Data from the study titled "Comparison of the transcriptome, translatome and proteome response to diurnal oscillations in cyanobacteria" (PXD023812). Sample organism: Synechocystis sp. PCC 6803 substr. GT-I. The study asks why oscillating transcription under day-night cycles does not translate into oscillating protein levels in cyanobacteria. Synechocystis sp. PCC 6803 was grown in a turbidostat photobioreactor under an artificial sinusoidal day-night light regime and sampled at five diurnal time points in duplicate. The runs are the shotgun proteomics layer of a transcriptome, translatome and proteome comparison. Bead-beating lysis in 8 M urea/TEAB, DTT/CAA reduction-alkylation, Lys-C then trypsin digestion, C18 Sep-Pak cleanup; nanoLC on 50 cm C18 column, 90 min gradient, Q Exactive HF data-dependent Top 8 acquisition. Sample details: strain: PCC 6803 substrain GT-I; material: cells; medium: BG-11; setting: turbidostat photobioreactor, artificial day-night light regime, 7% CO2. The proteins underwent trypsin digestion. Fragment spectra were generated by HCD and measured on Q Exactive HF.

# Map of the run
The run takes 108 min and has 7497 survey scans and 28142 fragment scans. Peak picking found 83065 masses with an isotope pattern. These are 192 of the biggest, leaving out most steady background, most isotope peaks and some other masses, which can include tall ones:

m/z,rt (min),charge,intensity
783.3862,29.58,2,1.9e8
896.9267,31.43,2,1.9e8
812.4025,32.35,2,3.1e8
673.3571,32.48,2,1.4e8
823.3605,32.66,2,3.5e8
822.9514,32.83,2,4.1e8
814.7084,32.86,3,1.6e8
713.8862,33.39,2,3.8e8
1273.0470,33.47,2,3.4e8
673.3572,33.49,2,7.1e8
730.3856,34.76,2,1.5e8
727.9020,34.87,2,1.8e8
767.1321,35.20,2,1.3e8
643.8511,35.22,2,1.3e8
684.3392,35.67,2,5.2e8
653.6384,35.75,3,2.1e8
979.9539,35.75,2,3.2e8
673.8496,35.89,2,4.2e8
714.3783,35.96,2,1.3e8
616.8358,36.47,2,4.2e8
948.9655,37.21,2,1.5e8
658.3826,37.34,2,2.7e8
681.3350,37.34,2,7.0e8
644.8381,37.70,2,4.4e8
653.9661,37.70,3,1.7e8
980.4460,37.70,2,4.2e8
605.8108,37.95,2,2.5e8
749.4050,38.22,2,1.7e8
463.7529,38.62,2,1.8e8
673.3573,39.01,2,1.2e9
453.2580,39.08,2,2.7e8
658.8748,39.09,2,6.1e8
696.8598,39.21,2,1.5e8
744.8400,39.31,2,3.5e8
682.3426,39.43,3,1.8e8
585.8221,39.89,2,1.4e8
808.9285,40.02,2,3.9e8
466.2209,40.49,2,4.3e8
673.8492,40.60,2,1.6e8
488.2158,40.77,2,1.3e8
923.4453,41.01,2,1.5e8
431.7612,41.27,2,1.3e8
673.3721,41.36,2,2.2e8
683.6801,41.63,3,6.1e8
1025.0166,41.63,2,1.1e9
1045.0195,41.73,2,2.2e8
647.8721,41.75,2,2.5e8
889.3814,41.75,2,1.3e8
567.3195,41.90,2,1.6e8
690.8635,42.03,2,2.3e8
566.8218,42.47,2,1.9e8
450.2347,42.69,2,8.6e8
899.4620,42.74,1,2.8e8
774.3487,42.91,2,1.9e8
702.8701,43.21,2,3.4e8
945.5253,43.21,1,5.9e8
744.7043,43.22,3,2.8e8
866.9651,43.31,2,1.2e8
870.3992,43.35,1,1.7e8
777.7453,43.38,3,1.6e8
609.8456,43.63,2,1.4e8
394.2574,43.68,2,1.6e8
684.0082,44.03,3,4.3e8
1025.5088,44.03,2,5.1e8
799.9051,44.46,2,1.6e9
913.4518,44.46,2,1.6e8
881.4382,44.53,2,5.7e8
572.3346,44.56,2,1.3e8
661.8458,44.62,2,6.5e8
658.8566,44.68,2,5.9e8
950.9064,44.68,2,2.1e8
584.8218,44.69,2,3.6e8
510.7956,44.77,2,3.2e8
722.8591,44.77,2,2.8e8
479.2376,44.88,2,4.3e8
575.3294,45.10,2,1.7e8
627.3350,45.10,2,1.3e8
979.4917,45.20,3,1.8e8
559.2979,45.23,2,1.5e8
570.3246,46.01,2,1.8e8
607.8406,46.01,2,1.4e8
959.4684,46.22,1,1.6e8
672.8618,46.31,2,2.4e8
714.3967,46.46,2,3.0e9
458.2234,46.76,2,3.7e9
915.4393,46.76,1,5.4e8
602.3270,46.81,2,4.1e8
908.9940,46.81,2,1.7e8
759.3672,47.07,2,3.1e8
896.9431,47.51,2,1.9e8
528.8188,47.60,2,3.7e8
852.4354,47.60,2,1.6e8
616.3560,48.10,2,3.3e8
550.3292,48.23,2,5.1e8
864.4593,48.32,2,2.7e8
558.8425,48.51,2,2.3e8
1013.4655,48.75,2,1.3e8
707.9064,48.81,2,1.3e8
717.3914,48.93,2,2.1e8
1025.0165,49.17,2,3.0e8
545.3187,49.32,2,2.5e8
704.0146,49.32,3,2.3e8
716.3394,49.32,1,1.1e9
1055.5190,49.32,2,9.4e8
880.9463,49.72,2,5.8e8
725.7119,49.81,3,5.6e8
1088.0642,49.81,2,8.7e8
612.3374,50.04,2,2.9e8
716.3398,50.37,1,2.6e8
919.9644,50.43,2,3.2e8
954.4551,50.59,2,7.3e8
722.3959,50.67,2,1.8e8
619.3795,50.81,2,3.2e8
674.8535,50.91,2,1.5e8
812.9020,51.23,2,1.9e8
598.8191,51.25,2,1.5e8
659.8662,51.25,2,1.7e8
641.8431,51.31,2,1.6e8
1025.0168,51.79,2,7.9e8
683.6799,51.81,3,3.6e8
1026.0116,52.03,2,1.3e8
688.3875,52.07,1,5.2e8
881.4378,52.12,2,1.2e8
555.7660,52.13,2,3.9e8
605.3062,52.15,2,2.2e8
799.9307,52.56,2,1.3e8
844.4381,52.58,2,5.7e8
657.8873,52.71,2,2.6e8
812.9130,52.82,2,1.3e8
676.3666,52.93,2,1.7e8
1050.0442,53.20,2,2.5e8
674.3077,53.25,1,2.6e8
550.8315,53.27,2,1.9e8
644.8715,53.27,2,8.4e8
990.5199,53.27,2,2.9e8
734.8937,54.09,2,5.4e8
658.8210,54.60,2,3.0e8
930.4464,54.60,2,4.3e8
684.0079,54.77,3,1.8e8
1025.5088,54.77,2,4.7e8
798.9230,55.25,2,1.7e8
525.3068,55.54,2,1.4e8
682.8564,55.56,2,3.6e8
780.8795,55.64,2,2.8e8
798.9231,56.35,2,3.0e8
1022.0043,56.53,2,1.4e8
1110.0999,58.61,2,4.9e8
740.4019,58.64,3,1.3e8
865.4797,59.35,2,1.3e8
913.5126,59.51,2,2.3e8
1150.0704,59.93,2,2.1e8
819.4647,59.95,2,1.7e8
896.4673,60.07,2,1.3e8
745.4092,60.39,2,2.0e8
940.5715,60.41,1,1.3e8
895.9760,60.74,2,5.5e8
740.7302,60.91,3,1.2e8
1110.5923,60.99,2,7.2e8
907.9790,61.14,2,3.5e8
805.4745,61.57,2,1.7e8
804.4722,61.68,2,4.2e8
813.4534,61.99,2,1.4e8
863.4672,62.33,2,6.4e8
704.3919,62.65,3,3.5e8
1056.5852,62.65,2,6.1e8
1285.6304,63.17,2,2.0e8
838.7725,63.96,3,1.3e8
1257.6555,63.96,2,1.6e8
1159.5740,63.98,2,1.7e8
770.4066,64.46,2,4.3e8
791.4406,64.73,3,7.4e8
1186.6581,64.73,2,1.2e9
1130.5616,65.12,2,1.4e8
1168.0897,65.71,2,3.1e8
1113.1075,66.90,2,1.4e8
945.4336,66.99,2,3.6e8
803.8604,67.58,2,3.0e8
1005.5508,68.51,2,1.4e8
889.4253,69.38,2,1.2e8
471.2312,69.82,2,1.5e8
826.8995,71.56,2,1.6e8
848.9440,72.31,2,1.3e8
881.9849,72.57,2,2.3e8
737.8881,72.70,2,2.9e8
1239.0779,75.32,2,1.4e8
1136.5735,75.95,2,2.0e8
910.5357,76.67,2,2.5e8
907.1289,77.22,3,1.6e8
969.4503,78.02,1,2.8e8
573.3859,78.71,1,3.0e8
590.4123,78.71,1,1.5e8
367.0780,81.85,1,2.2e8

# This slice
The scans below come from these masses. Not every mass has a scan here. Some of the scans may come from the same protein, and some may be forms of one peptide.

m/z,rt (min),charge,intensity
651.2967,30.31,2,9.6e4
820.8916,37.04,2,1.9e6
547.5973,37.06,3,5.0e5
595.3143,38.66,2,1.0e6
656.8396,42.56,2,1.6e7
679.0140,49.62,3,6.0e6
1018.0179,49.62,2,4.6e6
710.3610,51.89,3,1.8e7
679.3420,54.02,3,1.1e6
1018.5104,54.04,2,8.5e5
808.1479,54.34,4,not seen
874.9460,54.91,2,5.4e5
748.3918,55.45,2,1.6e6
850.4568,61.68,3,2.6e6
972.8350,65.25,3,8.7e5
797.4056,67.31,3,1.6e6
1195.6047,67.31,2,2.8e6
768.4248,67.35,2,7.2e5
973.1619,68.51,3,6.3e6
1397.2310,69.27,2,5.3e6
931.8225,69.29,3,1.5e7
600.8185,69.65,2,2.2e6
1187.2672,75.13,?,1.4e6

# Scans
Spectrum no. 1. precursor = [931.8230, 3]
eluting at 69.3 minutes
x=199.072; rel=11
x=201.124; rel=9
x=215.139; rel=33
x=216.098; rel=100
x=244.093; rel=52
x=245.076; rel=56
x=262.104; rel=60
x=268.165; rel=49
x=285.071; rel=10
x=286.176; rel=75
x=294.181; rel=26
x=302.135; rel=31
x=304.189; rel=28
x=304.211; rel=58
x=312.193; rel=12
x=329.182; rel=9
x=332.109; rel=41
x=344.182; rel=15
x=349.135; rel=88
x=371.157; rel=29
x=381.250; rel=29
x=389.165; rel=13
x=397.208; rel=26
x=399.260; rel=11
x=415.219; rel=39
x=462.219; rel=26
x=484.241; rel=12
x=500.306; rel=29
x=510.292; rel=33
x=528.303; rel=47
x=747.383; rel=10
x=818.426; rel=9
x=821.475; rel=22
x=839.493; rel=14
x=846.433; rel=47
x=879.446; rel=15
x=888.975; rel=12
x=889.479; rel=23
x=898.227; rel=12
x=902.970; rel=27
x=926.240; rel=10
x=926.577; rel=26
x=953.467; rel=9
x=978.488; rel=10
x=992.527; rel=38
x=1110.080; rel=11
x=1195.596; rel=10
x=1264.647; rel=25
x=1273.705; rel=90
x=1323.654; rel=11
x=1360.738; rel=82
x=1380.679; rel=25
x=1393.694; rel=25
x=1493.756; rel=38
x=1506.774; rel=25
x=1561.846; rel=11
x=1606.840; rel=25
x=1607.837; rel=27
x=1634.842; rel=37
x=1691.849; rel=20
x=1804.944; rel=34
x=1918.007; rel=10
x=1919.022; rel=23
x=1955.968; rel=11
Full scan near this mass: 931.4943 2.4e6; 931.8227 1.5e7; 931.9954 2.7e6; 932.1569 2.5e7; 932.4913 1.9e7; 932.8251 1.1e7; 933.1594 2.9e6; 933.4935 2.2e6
Proposed peptide: ALTLEPTLPEAQERLEELQGLLSQD, probability 90%
Peak annotations:
244.09 y2-18
245.08 y2-17
262.10 y2
268.17 b3-18
286.18 b3
294.18 int PTL-18
312.19 int PTL
329.18 int LSQ
332.11 y3-17
344.18 int TLE
349.14 y3
381.25 b4-18
399.26 b4
462.22 y4
500.31 a5
510.29 b5-18
528.30 b5
821.48 b8-18
839.49 b8
1110.08 b20(2+)
Likely also present: TAESISPAILFIDELDK, 2+, precursor 931.49. Ions: b3 302.14, b4 389.17, y7 879.45, y8 992.53, y11 1273.71, y12 1360.74

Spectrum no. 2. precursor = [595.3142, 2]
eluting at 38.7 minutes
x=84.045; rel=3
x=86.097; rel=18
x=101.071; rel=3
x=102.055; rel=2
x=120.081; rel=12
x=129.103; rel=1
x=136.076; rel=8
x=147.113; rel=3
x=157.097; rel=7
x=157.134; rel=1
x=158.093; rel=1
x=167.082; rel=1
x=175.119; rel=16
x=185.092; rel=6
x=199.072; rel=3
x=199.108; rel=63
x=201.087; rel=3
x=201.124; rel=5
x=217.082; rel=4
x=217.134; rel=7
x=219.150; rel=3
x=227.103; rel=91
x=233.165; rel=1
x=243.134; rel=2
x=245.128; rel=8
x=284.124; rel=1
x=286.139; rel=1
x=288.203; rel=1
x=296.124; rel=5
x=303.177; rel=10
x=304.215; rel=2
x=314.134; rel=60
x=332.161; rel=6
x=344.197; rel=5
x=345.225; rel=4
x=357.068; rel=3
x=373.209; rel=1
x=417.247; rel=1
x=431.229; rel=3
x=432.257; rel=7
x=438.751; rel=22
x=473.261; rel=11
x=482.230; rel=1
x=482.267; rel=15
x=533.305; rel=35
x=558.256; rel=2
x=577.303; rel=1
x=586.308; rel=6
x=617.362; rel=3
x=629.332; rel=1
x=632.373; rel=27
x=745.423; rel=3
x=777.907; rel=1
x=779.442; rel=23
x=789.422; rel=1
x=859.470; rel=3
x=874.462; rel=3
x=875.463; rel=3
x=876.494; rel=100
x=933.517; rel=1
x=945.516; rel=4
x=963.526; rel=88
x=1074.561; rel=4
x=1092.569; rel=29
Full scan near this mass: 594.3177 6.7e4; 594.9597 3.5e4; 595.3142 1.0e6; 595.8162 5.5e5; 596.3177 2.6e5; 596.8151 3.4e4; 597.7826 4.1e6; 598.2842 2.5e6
Proposed peptide: PESPFVTSGLR, probability 99%
Peak annotations:
84.05 E-18 immonium
86.10 L/I immonium
102.06 E immonium
120.08 F immonium
157.10 int SP-28
158.09 y1-17
167.08 int SP-18
175.12 y1
185.09 int SP
199.07 int ES-18
199.11 a2
201.12 int VT
217.08 int ES
217.13 int PF-28
227.10 b2
245.13 int PF
286.14 a3
288.20 y2
296.12 b3-18
314.13 b3
332.16 int SPF
344.20 int PFV
345.23 y3
431.23 int SPFV
432.26 y4
438.75 y8(2+)
473.26 y9-18(2+)
482.27 y9(2+)
533.31 y5
558.26 b5
586.31 prec-18(2+)
632.37 y6
779.44 y7
859.47 y8-17
876.49 y8
945.52 y9-18
963.53 y9
1074.56 y10-18
1092.57 y10

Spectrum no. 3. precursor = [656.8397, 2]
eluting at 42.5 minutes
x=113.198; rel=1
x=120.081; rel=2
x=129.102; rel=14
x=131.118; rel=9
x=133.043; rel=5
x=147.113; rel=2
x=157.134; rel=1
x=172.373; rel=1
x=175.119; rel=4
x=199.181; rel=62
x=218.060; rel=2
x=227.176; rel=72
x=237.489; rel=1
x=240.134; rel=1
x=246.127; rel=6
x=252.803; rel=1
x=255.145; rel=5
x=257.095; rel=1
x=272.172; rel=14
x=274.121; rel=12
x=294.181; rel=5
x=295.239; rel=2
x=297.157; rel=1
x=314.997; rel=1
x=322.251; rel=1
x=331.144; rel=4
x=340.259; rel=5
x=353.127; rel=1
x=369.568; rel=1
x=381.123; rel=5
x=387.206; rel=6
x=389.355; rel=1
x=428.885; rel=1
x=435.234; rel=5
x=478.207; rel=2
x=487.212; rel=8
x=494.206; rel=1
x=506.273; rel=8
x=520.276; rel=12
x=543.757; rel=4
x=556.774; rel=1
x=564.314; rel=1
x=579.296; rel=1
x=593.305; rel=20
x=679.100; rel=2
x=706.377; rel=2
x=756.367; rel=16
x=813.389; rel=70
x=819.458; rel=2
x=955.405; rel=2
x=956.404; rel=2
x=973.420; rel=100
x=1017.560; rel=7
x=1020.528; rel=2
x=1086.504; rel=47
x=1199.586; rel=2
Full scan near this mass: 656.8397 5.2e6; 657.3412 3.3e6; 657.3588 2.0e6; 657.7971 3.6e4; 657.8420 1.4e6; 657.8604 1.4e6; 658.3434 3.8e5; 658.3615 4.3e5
Proposed peptide: LLIC(cam)GYSAYPR, probability 99%
Peak annotations:
133.04 C(cam) immonium
175.12 y1
199.18 a2
218.06 int C(cam)G
227.18 b2
246.13 int IC(cam)-28
255.15 y2-17
272.17 y2
274.12 int IC(cam)
297.16 y5(2+)
322.25 b3-18
331.14 int IC(cam)G
340.26 b3
381.12 int C(cam)GY
387.21 int LIC(cam)
435.23 y3
478.21 y8-18(2+)
487.21 y8(2+)
494.21 int IC(cam)GY
506.27 y4
543.76 y9(2+)
593.31 y5
756.37 y6
813.39 y7
955.41 y8-18
973.42 y8
1086.50 y9
1199.59 y10

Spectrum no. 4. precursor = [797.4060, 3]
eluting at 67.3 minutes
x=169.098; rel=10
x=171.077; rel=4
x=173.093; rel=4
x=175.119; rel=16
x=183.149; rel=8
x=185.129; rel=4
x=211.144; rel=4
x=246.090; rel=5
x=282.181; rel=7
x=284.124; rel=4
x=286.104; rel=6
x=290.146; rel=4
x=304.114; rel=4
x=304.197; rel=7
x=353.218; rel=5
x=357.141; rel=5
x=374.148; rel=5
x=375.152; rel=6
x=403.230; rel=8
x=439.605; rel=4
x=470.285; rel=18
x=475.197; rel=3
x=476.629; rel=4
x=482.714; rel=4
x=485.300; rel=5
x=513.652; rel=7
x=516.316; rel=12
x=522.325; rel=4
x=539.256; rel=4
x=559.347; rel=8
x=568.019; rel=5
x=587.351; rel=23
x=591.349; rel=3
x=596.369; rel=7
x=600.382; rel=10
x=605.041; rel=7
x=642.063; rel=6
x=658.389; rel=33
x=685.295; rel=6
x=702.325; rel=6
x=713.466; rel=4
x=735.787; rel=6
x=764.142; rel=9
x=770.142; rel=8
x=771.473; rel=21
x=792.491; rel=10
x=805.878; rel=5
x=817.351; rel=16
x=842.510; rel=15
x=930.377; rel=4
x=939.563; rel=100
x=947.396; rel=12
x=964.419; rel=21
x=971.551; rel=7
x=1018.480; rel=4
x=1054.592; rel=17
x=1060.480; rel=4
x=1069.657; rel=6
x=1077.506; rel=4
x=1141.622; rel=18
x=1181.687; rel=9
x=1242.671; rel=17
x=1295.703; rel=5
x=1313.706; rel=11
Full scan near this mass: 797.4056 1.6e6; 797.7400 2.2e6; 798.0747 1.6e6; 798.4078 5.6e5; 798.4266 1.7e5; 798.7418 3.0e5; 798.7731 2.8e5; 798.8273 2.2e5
Proposed peptide: MNQTNLDFLATSDPALAAIIDR, probability 99%
Peak annotations:
169.10 int PA
173.09 int AT
175.12 y1
185.13 int LA
246.09 b2
282.18 int PAL
284.12 int DPA
286.10 int TSD-18
290.15 y2
304.11 int TSD
353.22 int PALA
374.15 b3
375.15 int ATSD
403.23 y3
470.29 y9(2+)
475.20 b4
516.32 y4
587.35 y5
658.39 y6
685.30 b6-17
702.33 b6
771.47 y7
817.35 b7
842.51 y8
939.56 y9
947.40 b8-17
964.42 b8
1054.59 y10
1060.48 b9-17
1077.51 b9
1141.62 y11
1242.67 y12
1295.70 y13-18
1313.71 y13

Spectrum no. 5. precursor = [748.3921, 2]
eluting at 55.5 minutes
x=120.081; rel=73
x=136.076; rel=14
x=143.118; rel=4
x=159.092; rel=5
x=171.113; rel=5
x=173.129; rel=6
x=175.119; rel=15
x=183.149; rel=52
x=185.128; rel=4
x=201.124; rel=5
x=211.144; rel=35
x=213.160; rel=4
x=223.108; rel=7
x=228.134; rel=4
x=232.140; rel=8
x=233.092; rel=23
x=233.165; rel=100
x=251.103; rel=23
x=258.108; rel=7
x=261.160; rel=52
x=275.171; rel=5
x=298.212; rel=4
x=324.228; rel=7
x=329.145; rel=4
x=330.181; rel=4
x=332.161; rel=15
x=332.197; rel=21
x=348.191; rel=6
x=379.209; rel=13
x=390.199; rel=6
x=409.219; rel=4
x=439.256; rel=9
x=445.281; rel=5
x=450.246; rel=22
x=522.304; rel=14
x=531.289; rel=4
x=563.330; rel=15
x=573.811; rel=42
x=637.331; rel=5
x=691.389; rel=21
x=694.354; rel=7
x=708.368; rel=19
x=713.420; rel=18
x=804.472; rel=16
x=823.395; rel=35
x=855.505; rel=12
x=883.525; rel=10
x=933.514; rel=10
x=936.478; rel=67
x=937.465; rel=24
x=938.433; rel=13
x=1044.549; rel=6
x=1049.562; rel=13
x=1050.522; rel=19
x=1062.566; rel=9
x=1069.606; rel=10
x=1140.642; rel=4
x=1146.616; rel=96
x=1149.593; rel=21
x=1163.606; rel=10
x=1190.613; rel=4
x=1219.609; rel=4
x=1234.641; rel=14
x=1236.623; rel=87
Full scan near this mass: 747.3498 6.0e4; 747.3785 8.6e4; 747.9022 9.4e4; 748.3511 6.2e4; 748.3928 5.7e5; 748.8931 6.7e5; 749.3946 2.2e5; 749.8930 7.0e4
Proposed peptide: YSVPILDADLYAR, probability 99%
Peak annotations:
136.08 Y immonium
175.12 y1
223.11 a2
233.09 b2-18
251.10 b2
324.23 int PIL
332.16 b3-18
348.19 int LYA
409.22 y3
439.26 int PILD
522.30 y4
573.81 y10(2+)
637.33 y5
708.37 y6
823.40 y7
936.48 y8
1049.56 y9
1146.62 y10

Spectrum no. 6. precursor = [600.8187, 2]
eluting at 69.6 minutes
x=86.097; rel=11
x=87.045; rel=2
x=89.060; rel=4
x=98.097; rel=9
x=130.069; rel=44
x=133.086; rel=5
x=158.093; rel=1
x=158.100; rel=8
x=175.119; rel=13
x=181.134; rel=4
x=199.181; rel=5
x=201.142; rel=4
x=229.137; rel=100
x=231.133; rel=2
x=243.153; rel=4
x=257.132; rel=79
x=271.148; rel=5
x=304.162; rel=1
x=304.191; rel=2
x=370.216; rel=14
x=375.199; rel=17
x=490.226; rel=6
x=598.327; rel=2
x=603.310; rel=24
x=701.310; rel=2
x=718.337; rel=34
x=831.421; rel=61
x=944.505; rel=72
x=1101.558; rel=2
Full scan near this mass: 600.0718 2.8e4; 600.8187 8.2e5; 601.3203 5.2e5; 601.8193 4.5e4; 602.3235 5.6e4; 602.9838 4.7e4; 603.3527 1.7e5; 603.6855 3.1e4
Proposed peptide: (+26)-VMIIDLDAER, probability 70%; or another sequence or form, probability 30%
Peak annotations:
86.10 L/I immonium
98.10 a1
158.09 y1-17
175.12 y1
229.14 a2
257.13 b2
304.16 y2
370.22 b3
375.20 y3
490.23 y4
598.33 b5
603.31 y5
701.31 y6-17
718.34 y6
831.42 y7
944.51 y8

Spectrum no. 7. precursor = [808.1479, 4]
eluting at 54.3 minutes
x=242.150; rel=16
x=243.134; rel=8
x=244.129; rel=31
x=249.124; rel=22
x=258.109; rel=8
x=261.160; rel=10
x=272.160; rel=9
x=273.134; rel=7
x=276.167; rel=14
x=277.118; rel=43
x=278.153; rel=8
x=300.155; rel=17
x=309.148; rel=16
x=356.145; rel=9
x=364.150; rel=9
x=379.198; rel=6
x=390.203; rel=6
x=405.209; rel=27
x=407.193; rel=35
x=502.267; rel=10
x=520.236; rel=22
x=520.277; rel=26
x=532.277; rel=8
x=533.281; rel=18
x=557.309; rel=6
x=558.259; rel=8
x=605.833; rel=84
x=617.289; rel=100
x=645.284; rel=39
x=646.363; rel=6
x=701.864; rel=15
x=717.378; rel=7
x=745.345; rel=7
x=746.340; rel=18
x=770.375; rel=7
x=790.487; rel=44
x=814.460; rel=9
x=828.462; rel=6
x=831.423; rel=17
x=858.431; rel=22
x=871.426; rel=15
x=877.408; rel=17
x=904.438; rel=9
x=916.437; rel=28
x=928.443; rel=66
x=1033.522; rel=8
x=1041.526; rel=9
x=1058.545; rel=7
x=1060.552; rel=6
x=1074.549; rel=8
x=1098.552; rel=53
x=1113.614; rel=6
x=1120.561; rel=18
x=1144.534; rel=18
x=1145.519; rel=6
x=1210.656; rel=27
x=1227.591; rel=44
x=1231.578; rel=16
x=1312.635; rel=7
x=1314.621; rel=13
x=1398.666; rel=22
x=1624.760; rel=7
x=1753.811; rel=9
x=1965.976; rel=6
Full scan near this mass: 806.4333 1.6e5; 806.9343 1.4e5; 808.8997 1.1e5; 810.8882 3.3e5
Proposed peptide: TAAYIPIQEMSINRVDDPEEVLQPN(deam)ETR, probability 90%
Peak annotations:
244.13 b3
276.17 y2
309.15 y5(2+)
356.15 int PEE
379.20 a4
405.21 y3
407.19 b4
502.27 b5-18
520.24 y4
520.28 b5
617.29 y5
745.35 y6
858.43 y7
1312.64 y11

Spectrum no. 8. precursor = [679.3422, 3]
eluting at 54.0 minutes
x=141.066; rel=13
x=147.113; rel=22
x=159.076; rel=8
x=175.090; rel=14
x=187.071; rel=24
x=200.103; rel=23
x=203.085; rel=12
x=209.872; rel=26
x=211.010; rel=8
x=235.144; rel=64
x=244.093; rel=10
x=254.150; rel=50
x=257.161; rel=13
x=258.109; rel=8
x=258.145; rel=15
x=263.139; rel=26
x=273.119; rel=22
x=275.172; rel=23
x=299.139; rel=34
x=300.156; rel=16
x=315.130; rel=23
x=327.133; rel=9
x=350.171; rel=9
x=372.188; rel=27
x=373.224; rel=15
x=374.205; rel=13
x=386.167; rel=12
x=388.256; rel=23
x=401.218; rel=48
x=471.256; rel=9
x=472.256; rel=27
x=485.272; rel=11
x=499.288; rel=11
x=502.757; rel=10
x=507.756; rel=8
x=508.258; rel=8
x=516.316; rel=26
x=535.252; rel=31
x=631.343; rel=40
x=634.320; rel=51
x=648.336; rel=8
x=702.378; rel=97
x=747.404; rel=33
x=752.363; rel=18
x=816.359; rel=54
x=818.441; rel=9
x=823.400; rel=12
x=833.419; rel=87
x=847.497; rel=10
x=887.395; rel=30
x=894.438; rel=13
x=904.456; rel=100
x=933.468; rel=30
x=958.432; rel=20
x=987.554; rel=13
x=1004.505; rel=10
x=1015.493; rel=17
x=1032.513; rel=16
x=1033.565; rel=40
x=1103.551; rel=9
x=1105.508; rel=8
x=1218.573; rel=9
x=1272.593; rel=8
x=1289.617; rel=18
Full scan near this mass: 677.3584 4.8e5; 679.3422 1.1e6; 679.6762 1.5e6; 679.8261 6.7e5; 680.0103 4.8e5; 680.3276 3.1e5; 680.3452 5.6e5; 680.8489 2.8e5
Proposed peptide: VYSGQVIAN(deam)AQAMADQLQK, probability 99%
Peak annotations:
147.11 y1
159.08 int AN(deam)-28
175.09 int AM-28
187.07 int AN(deam)
200.10 int AQ
203.09 int AM
235.14 a2
244.09 int DQ
257.16 y2-18
258.11 int AN(deam)A
258.15 y2-17
263.14 b2
273.12 int SGQ
275.17 y2
300.16 int IAN(deam)
315.13 int N(deam)AQ
350.17 b3
372.19 int SGQV
386.17 int AN(deam)AQ
388.26 y3
499.29 y4-17
507.76 y9-18(2+)
508.26 y9-18(2+) M+1
516.32 y4
535.25 b5
631.34 y5
634.32 b6
702.38 y6
747.40 b7
818.44 b8
833.42 y7
904.46 y8
933.47 b9
1004.51 b10
1015.49 y9-17
1032.51 y9
1103.55 y10
1218.57 y11
1272.59 y12-17
1289.62 y12

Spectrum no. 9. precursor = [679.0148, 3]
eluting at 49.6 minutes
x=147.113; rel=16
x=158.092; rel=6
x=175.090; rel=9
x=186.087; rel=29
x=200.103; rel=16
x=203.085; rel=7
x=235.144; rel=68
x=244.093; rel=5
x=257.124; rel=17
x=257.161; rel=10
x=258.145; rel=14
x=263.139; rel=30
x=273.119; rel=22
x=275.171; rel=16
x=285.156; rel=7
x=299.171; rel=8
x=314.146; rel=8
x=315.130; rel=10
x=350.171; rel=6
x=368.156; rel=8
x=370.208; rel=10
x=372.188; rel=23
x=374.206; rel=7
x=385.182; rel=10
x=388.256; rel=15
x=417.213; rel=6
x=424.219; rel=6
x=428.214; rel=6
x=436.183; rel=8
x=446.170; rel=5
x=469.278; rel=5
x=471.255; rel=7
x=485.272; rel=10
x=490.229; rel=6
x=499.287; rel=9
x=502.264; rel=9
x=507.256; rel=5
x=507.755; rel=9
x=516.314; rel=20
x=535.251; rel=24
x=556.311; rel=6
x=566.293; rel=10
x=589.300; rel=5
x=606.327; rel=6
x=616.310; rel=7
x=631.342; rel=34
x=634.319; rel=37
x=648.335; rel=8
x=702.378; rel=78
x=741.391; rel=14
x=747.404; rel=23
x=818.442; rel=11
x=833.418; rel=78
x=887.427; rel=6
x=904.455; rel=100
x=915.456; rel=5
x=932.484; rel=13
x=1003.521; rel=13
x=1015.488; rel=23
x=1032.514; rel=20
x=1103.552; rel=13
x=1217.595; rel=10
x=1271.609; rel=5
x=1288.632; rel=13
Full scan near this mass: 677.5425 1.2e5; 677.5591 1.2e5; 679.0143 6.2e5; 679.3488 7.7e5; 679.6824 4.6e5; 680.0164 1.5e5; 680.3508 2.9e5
Compared with scan 8, this peptide measures about 0.98 Da lighter. Recurring here: that scan's y3, y4, y5, y6, y7, y8, y9 and y10. Shifted by that mass: scan 8's b9 to 932.48, b10 to 1003.52, y11 to 1217.60, y12 to 1288.63.
Proposed peptide: VYSGQVIANAQAMADQLQK, probability 99%
Peak annotations:
147.11 y1
158.09 int GQ-28
175.09 int AM-28
186.09 int GQ
200.10 int AQ
203.09 int AM
235.14 a2
244.09 int DQ
257.12 int ANA
257.16 y2-18
258.15 y2-17
263.14 b2
273.12 int SGQ
275.17 y2
285.16 int GQV
299.17 int IAN
314.15 int NAQ
315.13 int ADQ
350.17 b3
370.21 int QLQ
372.19 int SGQV
385.18 int ANAQ
388.26 y3
417.21 y7(2+)
428.21 int ADQL
436.18 int YSGQ
446.17 int MADQ
499.29 y4-17
507.26 a5
507.76 y9-18(2+)
516.31 y4
535.25 b5
606.33 a6
616.31 b6-18
631.34 y5
634.32 b6
702.38 y6
747.40 b7
818.44 b8
833.42 y7
887.43 y8-17
904.46 y8
915.46 b9-17
932.48 b9
1003.52 b10
1015.49 y9-17
1032.51 y9
1103.55 y10
1217.60 y11
1271.61 y12-17
1288.63 y12

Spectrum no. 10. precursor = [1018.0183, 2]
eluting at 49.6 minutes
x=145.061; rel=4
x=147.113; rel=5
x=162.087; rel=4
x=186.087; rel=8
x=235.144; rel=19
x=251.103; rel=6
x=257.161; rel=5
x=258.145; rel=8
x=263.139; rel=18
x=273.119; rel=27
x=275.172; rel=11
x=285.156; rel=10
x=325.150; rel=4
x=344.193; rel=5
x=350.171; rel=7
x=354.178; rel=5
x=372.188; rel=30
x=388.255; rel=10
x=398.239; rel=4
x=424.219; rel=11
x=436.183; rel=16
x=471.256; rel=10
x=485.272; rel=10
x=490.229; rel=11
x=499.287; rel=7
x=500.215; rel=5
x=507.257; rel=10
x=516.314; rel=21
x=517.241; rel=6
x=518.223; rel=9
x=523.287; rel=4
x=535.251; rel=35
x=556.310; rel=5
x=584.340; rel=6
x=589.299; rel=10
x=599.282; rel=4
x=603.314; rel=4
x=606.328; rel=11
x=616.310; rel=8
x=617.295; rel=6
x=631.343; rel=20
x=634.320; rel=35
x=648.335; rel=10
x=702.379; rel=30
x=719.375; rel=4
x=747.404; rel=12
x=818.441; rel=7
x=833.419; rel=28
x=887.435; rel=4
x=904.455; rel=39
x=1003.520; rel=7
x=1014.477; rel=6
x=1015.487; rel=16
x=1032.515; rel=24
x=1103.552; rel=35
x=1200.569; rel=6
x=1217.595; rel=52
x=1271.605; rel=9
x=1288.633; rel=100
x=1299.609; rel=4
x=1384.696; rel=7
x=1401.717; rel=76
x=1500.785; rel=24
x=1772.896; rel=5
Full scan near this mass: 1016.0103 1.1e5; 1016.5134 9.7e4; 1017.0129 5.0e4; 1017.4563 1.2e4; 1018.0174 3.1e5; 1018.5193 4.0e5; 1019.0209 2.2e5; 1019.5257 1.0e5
The same neutral mass as scan 9, in a different charge state and at about the same time. Recurring here: that scan's y5, y6, y7, y8, y9, y10, y11 and y12.
Proposed peptide: VYSGQVIANAQAMADQLQK, probability 99%
Peak annotations:
145.06 int SG
147.11 y1
186.09 int GQ
235.14 a2
251.10 int YS
257.16 y2-18
258.15 y2-17
263.14 b2
273.12 int SGQ
275.17 y2
285.16 int GQV
350.17 b3
372.19 int SGQV
388.26 y3
398.24 int GQVI
436.18 int YSGQ
499.29 y4-17
507.26 a5
516.31 y4
517.24 b5-18
518.22 b5-17
535.25 b5
606.33 a6
616.31 b6-18
617.30 b6-17
631.34 y5
634.32 b6
702.38 y6
747.40 b7
818.44 b8
833.42 y7
887.44 y8-17
904.46 y8
1003.52 b10
1015.49 y9-17
1032.52 y9
1103.55 y10
1200.57 y11-17
1217.60 y11
1271.61 y12-17
1288.63 y12
1384.70 y13-17
1401.72 y13
1500.79 y14
1772.90 y17

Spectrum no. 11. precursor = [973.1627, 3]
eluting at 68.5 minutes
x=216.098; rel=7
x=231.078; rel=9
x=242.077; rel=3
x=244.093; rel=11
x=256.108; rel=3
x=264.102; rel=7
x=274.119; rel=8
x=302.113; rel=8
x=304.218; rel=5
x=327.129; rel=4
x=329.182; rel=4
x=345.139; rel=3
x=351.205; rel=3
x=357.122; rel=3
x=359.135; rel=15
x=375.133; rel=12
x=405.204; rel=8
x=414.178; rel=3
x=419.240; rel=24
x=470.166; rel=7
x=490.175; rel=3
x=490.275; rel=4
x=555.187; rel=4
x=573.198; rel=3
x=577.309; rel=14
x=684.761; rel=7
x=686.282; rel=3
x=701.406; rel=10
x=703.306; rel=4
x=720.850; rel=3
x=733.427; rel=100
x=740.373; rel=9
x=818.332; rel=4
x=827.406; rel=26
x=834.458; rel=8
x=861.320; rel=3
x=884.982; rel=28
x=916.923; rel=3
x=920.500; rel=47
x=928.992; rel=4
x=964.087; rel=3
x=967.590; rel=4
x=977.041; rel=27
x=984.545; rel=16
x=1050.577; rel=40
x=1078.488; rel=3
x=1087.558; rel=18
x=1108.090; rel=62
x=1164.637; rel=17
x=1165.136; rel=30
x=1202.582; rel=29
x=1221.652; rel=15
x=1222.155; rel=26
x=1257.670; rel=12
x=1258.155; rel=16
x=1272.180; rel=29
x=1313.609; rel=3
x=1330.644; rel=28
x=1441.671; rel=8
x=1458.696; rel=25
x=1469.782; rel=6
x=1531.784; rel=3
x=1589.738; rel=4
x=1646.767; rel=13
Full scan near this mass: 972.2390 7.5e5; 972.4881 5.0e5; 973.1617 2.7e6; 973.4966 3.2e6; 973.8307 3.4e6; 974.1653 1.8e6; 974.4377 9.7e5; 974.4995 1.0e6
Proposed peptide: MN(deam)QTNLDFLATSDPALAAIIDRELQR, probability 80%; or MNQ(deam)TNLDFLATSDPALAAIIDRELQR, probability 10%
These differ only in where the modification sits.
Peak annotations for the leading candidate:
216.10 int TN
244.09 int N(deam)Q
327.13 int N(deam)QT-18
329.18 int TNL
345.14 int N(deam)QT
351.21 y5(2+)
357.12 b3-18
375.13 b3
573.20 b5-17
686.28 b6-17
701.41 y5
703.31 b6
733.43 y13(2+)
818.33 b7
834.46 y15(2+)
884.98 y16(2+)
920.50 y17(2+)
977.04 y18(2+)
1050.58 y19(2+)
1078.49 b9
1108.09 y20(2+)
1164.64 y21(2+)
1165.14 y21(2+) M+1
1221.65 y22(2+)
1222.16 y22(2+) M+1
1272.18 y23(2+)

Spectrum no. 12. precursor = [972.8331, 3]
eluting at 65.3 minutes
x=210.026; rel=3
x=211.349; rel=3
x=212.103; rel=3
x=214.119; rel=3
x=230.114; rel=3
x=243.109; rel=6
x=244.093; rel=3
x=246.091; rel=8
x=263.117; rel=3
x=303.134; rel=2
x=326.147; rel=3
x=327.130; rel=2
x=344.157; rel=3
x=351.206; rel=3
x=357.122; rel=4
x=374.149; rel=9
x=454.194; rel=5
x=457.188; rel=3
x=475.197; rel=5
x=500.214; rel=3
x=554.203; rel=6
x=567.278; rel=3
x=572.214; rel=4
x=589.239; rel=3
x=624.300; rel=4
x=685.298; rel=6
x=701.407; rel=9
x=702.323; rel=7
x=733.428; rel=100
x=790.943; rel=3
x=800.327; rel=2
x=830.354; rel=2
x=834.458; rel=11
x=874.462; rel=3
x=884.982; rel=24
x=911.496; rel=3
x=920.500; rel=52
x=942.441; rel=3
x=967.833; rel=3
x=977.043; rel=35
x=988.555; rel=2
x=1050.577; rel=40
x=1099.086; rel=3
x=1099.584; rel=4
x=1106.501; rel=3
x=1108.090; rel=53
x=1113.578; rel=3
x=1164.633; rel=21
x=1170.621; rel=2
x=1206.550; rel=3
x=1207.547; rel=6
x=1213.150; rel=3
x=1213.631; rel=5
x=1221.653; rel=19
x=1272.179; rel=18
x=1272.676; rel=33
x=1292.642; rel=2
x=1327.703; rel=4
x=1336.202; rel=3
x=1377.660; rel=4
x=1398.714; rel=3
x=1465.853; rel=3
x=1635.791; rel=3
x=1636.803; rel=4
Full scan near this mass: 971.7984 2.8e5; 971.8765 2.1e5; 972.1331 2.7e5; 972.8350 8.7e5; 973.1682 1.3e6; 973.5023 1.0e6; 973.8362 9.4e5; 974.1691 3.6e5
Compared with scan 4, this peptide measures about 526.28 Da heavier. Shared peaks include scan 4's b2, b3, b4 and b6. Shifted by that mass, divided by the ion's charge: scan 4's y1 to 701.41 (y5 here), y9 to 1465.85 (y13 here), y9(2+) to 733.43 (y13(2+) here).
Proposed peptide: MNQTNLDFLATSDPALAAIIDRELQR, probability 99%
Peak annotations:
212.10 int QT-18
230.11 int QT
243.11 int NQ
246.09 b2
326.15 int NQT-18
344.16 int NQT
351.21 y5(2+)
357.12 b3-17
374.15 b3
457.19 b4-18
475.20 b4
572.21 b5-17
589.24 b5
685.30 b6-17
701.41 y5
702.32 b6
733.43 y13(2+)
790.94 y14(2+)
800.33 b7-17
834.46 y15(2+)
884.98 y16(2+)
920.50 y17(2+)
977.04 y18(2+)
1050.58 y19(2+)
1099.09 y20-18(2+)
1099.58 y20-17(2+)
1108.09 y20(2+)
1164.63 y21(2+)
1213.15 y22-17(2+)
1221.65 y22(2+)
1272.18 y23(2+)
1272.68 y23(2+) M+1
1327.70 y24-17(2+)
1336.20 y24(2+)
1465.85 y13

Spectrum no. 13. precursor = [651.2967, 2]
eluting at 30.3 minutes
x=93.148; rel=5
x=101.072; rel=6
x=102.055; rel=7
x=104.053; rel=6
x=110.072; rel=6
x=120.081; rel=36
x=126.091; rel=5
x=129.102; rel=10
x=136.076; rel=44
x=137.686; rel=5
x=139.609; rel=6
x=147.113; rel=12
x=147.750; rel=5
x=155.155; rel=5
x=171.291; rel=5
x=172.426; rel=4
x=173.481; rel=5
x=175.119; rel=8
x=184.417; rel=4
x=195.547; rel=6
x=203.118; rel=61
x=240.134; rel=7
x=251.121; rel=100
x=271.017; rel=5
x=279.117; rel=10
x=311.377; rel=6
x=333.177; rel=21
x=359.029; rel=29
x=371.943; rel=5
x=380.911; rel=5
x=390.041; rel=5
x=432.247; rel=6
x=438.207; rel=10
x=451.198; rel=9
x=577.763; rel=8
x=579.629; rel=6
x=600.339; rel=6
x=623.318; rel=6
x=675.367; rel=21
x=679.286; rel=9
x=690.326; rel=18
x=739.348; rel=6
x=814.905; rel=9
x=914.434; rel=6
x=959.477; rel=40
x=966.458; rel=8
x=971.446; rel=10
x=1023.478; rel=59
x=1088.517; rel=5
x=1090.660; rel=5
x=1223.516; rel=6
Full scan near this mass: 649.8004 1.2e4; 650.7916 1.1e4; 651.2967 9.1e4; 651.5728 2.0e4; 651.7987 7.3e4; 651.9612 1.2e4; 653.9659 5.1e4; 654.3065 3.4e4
Proposed peptide: FMGGSM(ox)GSVVGEK, probability 99%
Peak annotations:
102.06 E immonium
104.05 M immonium
120.08 F immonium
129.10 y1-18
147.11 y1
251.12 a2
279.12 b2
333.18 y3
432.25 y4
577.76 y12(2+)
600.34 y6-18
675.37 y7
959.48 y11-64
966.46 y10
1023.48 y11

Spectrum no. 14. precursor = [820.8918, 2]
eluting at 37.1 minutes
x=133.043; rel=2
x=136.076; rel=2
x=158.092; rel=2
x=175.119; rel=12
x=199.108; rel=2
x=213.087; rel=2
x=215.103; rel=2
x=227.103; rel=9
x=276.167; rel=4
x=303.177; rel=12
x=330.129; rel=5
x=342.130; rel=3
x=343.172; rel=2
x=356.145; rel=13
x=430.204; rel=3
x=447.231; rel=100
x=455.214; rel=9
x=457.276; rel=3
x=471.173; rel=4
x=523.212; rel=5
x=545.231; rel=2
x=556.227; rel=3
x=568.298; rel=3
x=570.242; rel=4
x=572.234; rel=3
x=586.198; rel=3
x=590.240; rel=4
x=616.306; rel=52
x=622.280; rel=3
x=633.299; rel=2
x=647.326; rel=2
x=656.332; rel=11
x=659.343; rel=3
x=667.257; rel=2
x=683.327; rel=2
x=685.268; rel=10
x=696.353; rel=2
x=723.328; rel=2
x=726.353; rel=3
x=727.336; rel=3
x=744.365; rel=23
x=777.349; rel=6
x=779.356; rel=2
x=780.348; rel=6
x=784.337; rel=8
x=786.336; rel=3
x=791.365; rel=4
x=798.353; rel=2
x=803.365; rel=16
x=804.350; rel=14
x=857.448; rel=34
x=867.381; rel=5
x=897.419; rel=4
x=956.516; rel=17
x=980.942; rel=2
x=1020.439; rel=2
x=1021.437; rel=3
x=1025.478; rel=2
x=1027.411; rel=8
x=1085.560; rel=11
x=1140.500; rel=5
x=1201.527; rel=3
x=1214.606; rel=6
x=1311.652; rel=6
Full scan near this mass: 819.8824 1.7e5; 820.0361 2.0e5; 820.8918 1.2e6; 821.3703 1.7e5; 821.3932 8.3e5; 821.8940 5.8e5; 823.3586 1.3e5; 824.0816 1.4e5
Proposed peptide: VDDPEEVLQPNETR, probability 99%
Peak annotations:
158.09 y1-17
175.12 y1
199.11 int PE-28
213.09 int DP
215.10 b2
227.10 int PE
276.17 y2
330.13 b3
342.13 int DPE
356.15 int PEE
455.21 int PEEV
471.17 int DPEE
556.23 b5
568.30 int PEEVL
616.31 y5
647.33 y11-18(2+)
656.33 y11(2+)
667.26 b6-18
685.27 b6
696.35 int PEEVLQ
726.35 y6-18
727.34 y6-17
744.37 y6
784.34 b7
857.45 y7
897.42 b8
956.52 y8
1025.48 b9
1085.56 y9
1214.61 y10
1311.65 y11
Likely also present: LGSTNTQAQC(cam)GTVLC(cam)SGTVGC(cam)MR, 3+, precursor 820.04. Ions: y4 523.21, y5 622.28, y6 723.33, y7 780.35, y8 867.38, y9 1027.41, y10 1140.50

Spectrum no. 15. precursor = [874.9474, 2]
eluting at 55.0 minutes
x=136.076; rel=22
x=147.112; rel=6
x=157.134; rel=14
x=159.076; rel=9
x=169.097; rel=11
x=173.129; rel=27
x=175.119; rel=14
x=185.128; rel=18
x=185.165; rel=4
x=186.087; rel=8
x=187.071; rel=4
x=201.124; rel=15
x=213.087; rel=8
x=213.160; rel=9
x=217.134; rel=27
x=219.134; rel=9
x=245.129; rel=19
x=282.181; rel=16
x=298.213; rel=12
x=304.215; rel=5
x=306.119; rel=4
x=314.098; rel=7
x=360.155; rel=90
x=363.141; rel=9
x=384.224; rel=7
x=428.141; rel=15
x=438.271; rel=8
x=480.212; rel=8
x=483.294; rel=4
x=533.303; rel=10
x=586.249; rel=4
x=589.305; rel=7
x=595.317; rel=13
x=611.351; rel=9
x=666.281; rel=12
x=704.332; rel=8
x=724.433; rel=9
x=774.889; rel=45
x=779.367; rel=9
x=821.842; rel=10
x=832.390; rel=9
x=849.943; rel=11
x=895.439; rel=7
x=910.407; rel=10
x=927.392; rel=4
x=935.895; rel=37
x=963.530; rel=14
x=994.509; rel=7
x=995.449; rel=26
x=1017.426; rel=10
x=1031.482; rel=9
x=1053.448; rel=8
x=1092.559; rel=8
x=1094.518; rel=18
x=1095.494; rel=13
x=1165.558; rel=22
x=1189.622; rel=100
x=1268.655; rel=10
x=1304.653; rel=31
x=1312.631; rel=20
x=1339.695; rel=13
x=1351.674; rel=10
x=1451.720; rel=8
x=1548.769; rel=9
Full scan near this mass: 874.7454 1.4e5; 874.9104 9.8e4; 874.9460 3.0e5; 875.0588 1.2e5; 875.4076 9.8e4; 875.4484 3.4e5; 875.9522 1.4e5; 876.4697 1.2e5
Relative to scan 2, the neutral mass is about 559.27 Da heavier. Shared peaks include that scan's y1, y5, y9 and y10.
Proposed peptide: TVPFDPESPFVTSGLR, probability 99%
Peak annotations:
173.13 a2
175.12 y1
201.12 b2
360.16 int PFD
533.30 y5
586.25 int PFDPE
595.32 y11(2+)
774.89 y14(2+)
963.53 y9
1092.56 y10
1189.62 y11
1304.65 y12
1451.72 y13
1548.77 y14

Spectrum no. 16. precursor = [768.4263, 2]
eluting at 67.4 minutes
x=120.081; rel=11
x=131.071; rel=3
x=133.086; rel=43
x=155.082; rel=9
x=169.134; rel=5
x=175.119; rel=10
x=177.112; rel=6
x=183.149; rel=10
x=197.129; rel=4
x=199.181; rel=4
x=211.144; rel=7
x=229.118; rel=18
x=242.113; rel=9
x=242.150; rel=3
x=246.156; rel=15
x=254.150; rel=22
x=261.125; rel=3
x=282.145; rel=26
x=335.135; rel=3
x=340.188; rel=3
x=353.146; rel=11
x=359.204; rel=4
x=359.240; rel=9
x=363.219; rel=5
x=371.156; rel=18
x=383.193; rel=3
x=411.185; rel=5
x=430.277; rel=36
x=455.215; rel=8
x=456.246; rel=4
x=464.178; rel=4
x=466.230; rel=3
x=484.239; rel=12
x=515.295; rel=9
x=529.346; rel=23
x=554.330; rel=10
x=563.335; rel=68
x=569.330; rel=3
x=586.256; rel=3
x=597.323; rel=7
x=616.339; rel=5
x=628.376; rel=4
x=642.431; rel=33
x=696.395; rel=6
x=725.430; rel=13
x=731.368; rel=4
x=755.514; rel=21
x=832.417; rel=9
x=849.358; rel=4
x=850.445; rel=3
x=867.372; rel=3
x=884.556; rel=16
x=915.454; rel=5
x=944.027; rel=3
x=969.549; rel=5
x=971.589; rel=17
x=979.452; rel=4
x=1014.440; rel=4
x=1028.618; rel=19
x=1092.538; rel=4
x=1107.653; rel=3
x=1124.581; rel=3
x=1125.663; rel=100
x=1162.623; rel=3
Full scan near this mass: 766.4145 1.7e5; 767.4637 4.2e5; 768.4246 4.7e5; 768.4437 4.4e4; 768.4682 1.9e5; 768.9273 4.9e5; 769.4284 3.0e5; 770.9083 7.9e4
Proposed peptide: (pyro)-QAVEPGSEILVAIAR, probability 99%
Peak annotations:
155.08 a2
175.12 y1
229.12 int VE
242.11 int PGS
246.16 y2
254.15 a3
282.15 b3
359.24 y3
371.16 int EPGS
383.19 a4
411.19 b4
430.28 y4
484.24 int PGSEI
529.35 y5
554.33 y11-18(2+)
563.34 y11(2+)
597.32 int PGSEIL
642.43 y6
755.51 y7
884.56 y8
971.59 y9
1028.62 y10
1107.65 y11-18
1125.66 y11
Likely also present: ILPIEDMPYLPDGRPIDIALNPLGVPSR, 4+, precursor 768.67. Ions: y3 359.20, y5 515.30, y6 628.38, y7 725.43

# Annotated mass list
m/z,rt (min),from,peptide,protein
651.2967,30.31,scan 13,FMGGSM(ox)GSVVGEK,accD
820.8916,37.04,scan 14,VDDPEEVLQPNETR,rps1A
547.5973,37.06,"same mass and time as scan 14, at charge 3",VDDPEEVLQPNETR,rps1A
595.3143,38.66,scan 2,PESPFVTSGLR,glyA
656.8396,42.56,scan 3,LLIC(cam)GYSAYPR,glyA
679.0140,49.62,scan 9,VYSGQVIANAQAMADQLQK,glyA
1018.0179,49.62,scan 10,VYSGQVIANAQAMADQLQK,glyA
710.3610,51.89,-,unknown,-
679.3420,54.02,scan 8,VYSGQVIAN(deam)AQAMADQLQK,glyA
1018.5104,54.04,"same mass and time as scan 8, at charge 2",VYSGQVIAN(deam)AQAMADQLQK,glyA
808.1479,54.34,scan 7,TAAYIPIQEMSINRVDDPEEVLQPN(deam)ETR,rps1A
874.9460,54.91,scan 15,TVPFDPESPFVTSGLR,glyA
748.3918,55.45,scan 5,YSVPILDADLYAR,coaE
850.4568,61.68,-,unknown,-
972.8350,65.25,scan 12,MNQTNLDFLATSDPALAAIIDRELQR,glyA
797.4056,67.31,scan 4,MNQTNLDFLATSDPALAAIIDR,glyA
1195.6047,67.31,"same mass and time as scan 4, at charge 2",MNQTNLDFLATSDPALAAIIDR,glyA
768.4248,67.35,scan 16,(pyro)-QAVEPGSEILVAIAR,coaE
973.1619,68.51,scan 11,MN(deam)QTNLDFLATSDPALAAIIDRELQR (site uncertain),glyA
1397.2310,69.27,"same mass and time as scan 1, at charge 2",ALTLEPTLPEAQERLEELQGLLSQD,Sll1628 protein (P73719)
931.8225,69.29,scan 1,ALTLEPTLPEAQERLEELQGLLSQD,Sll1628 protein (P73719)
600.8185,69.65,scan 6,(+26)-VMIIDLDAER (uncertain),"rps1A, if the peptide is right"
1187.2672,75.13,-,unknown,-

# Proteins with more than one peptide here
- Scans 2, 3, 4, 8, 9, 10, 11, 12 and 15: 6 peptides of Serine hydroxymethyltransferase (glyA, P77962). These scans cover residues 1-26, 171-181, 286-304 and 348-363 of its 427 residues.
- Scans 5 and 16: 2 peptides of Dephospho-CoA kinase (coaE, Q55515). These scans cover residues 32-59 of its 201 residues.
- Scans 7 and 14: 2 peptides of Small ribosomal subunit protein bS1A (rps1A, P73530). These scans cover residues 54-81 of its 328 residues. Scan 6 may belong here too.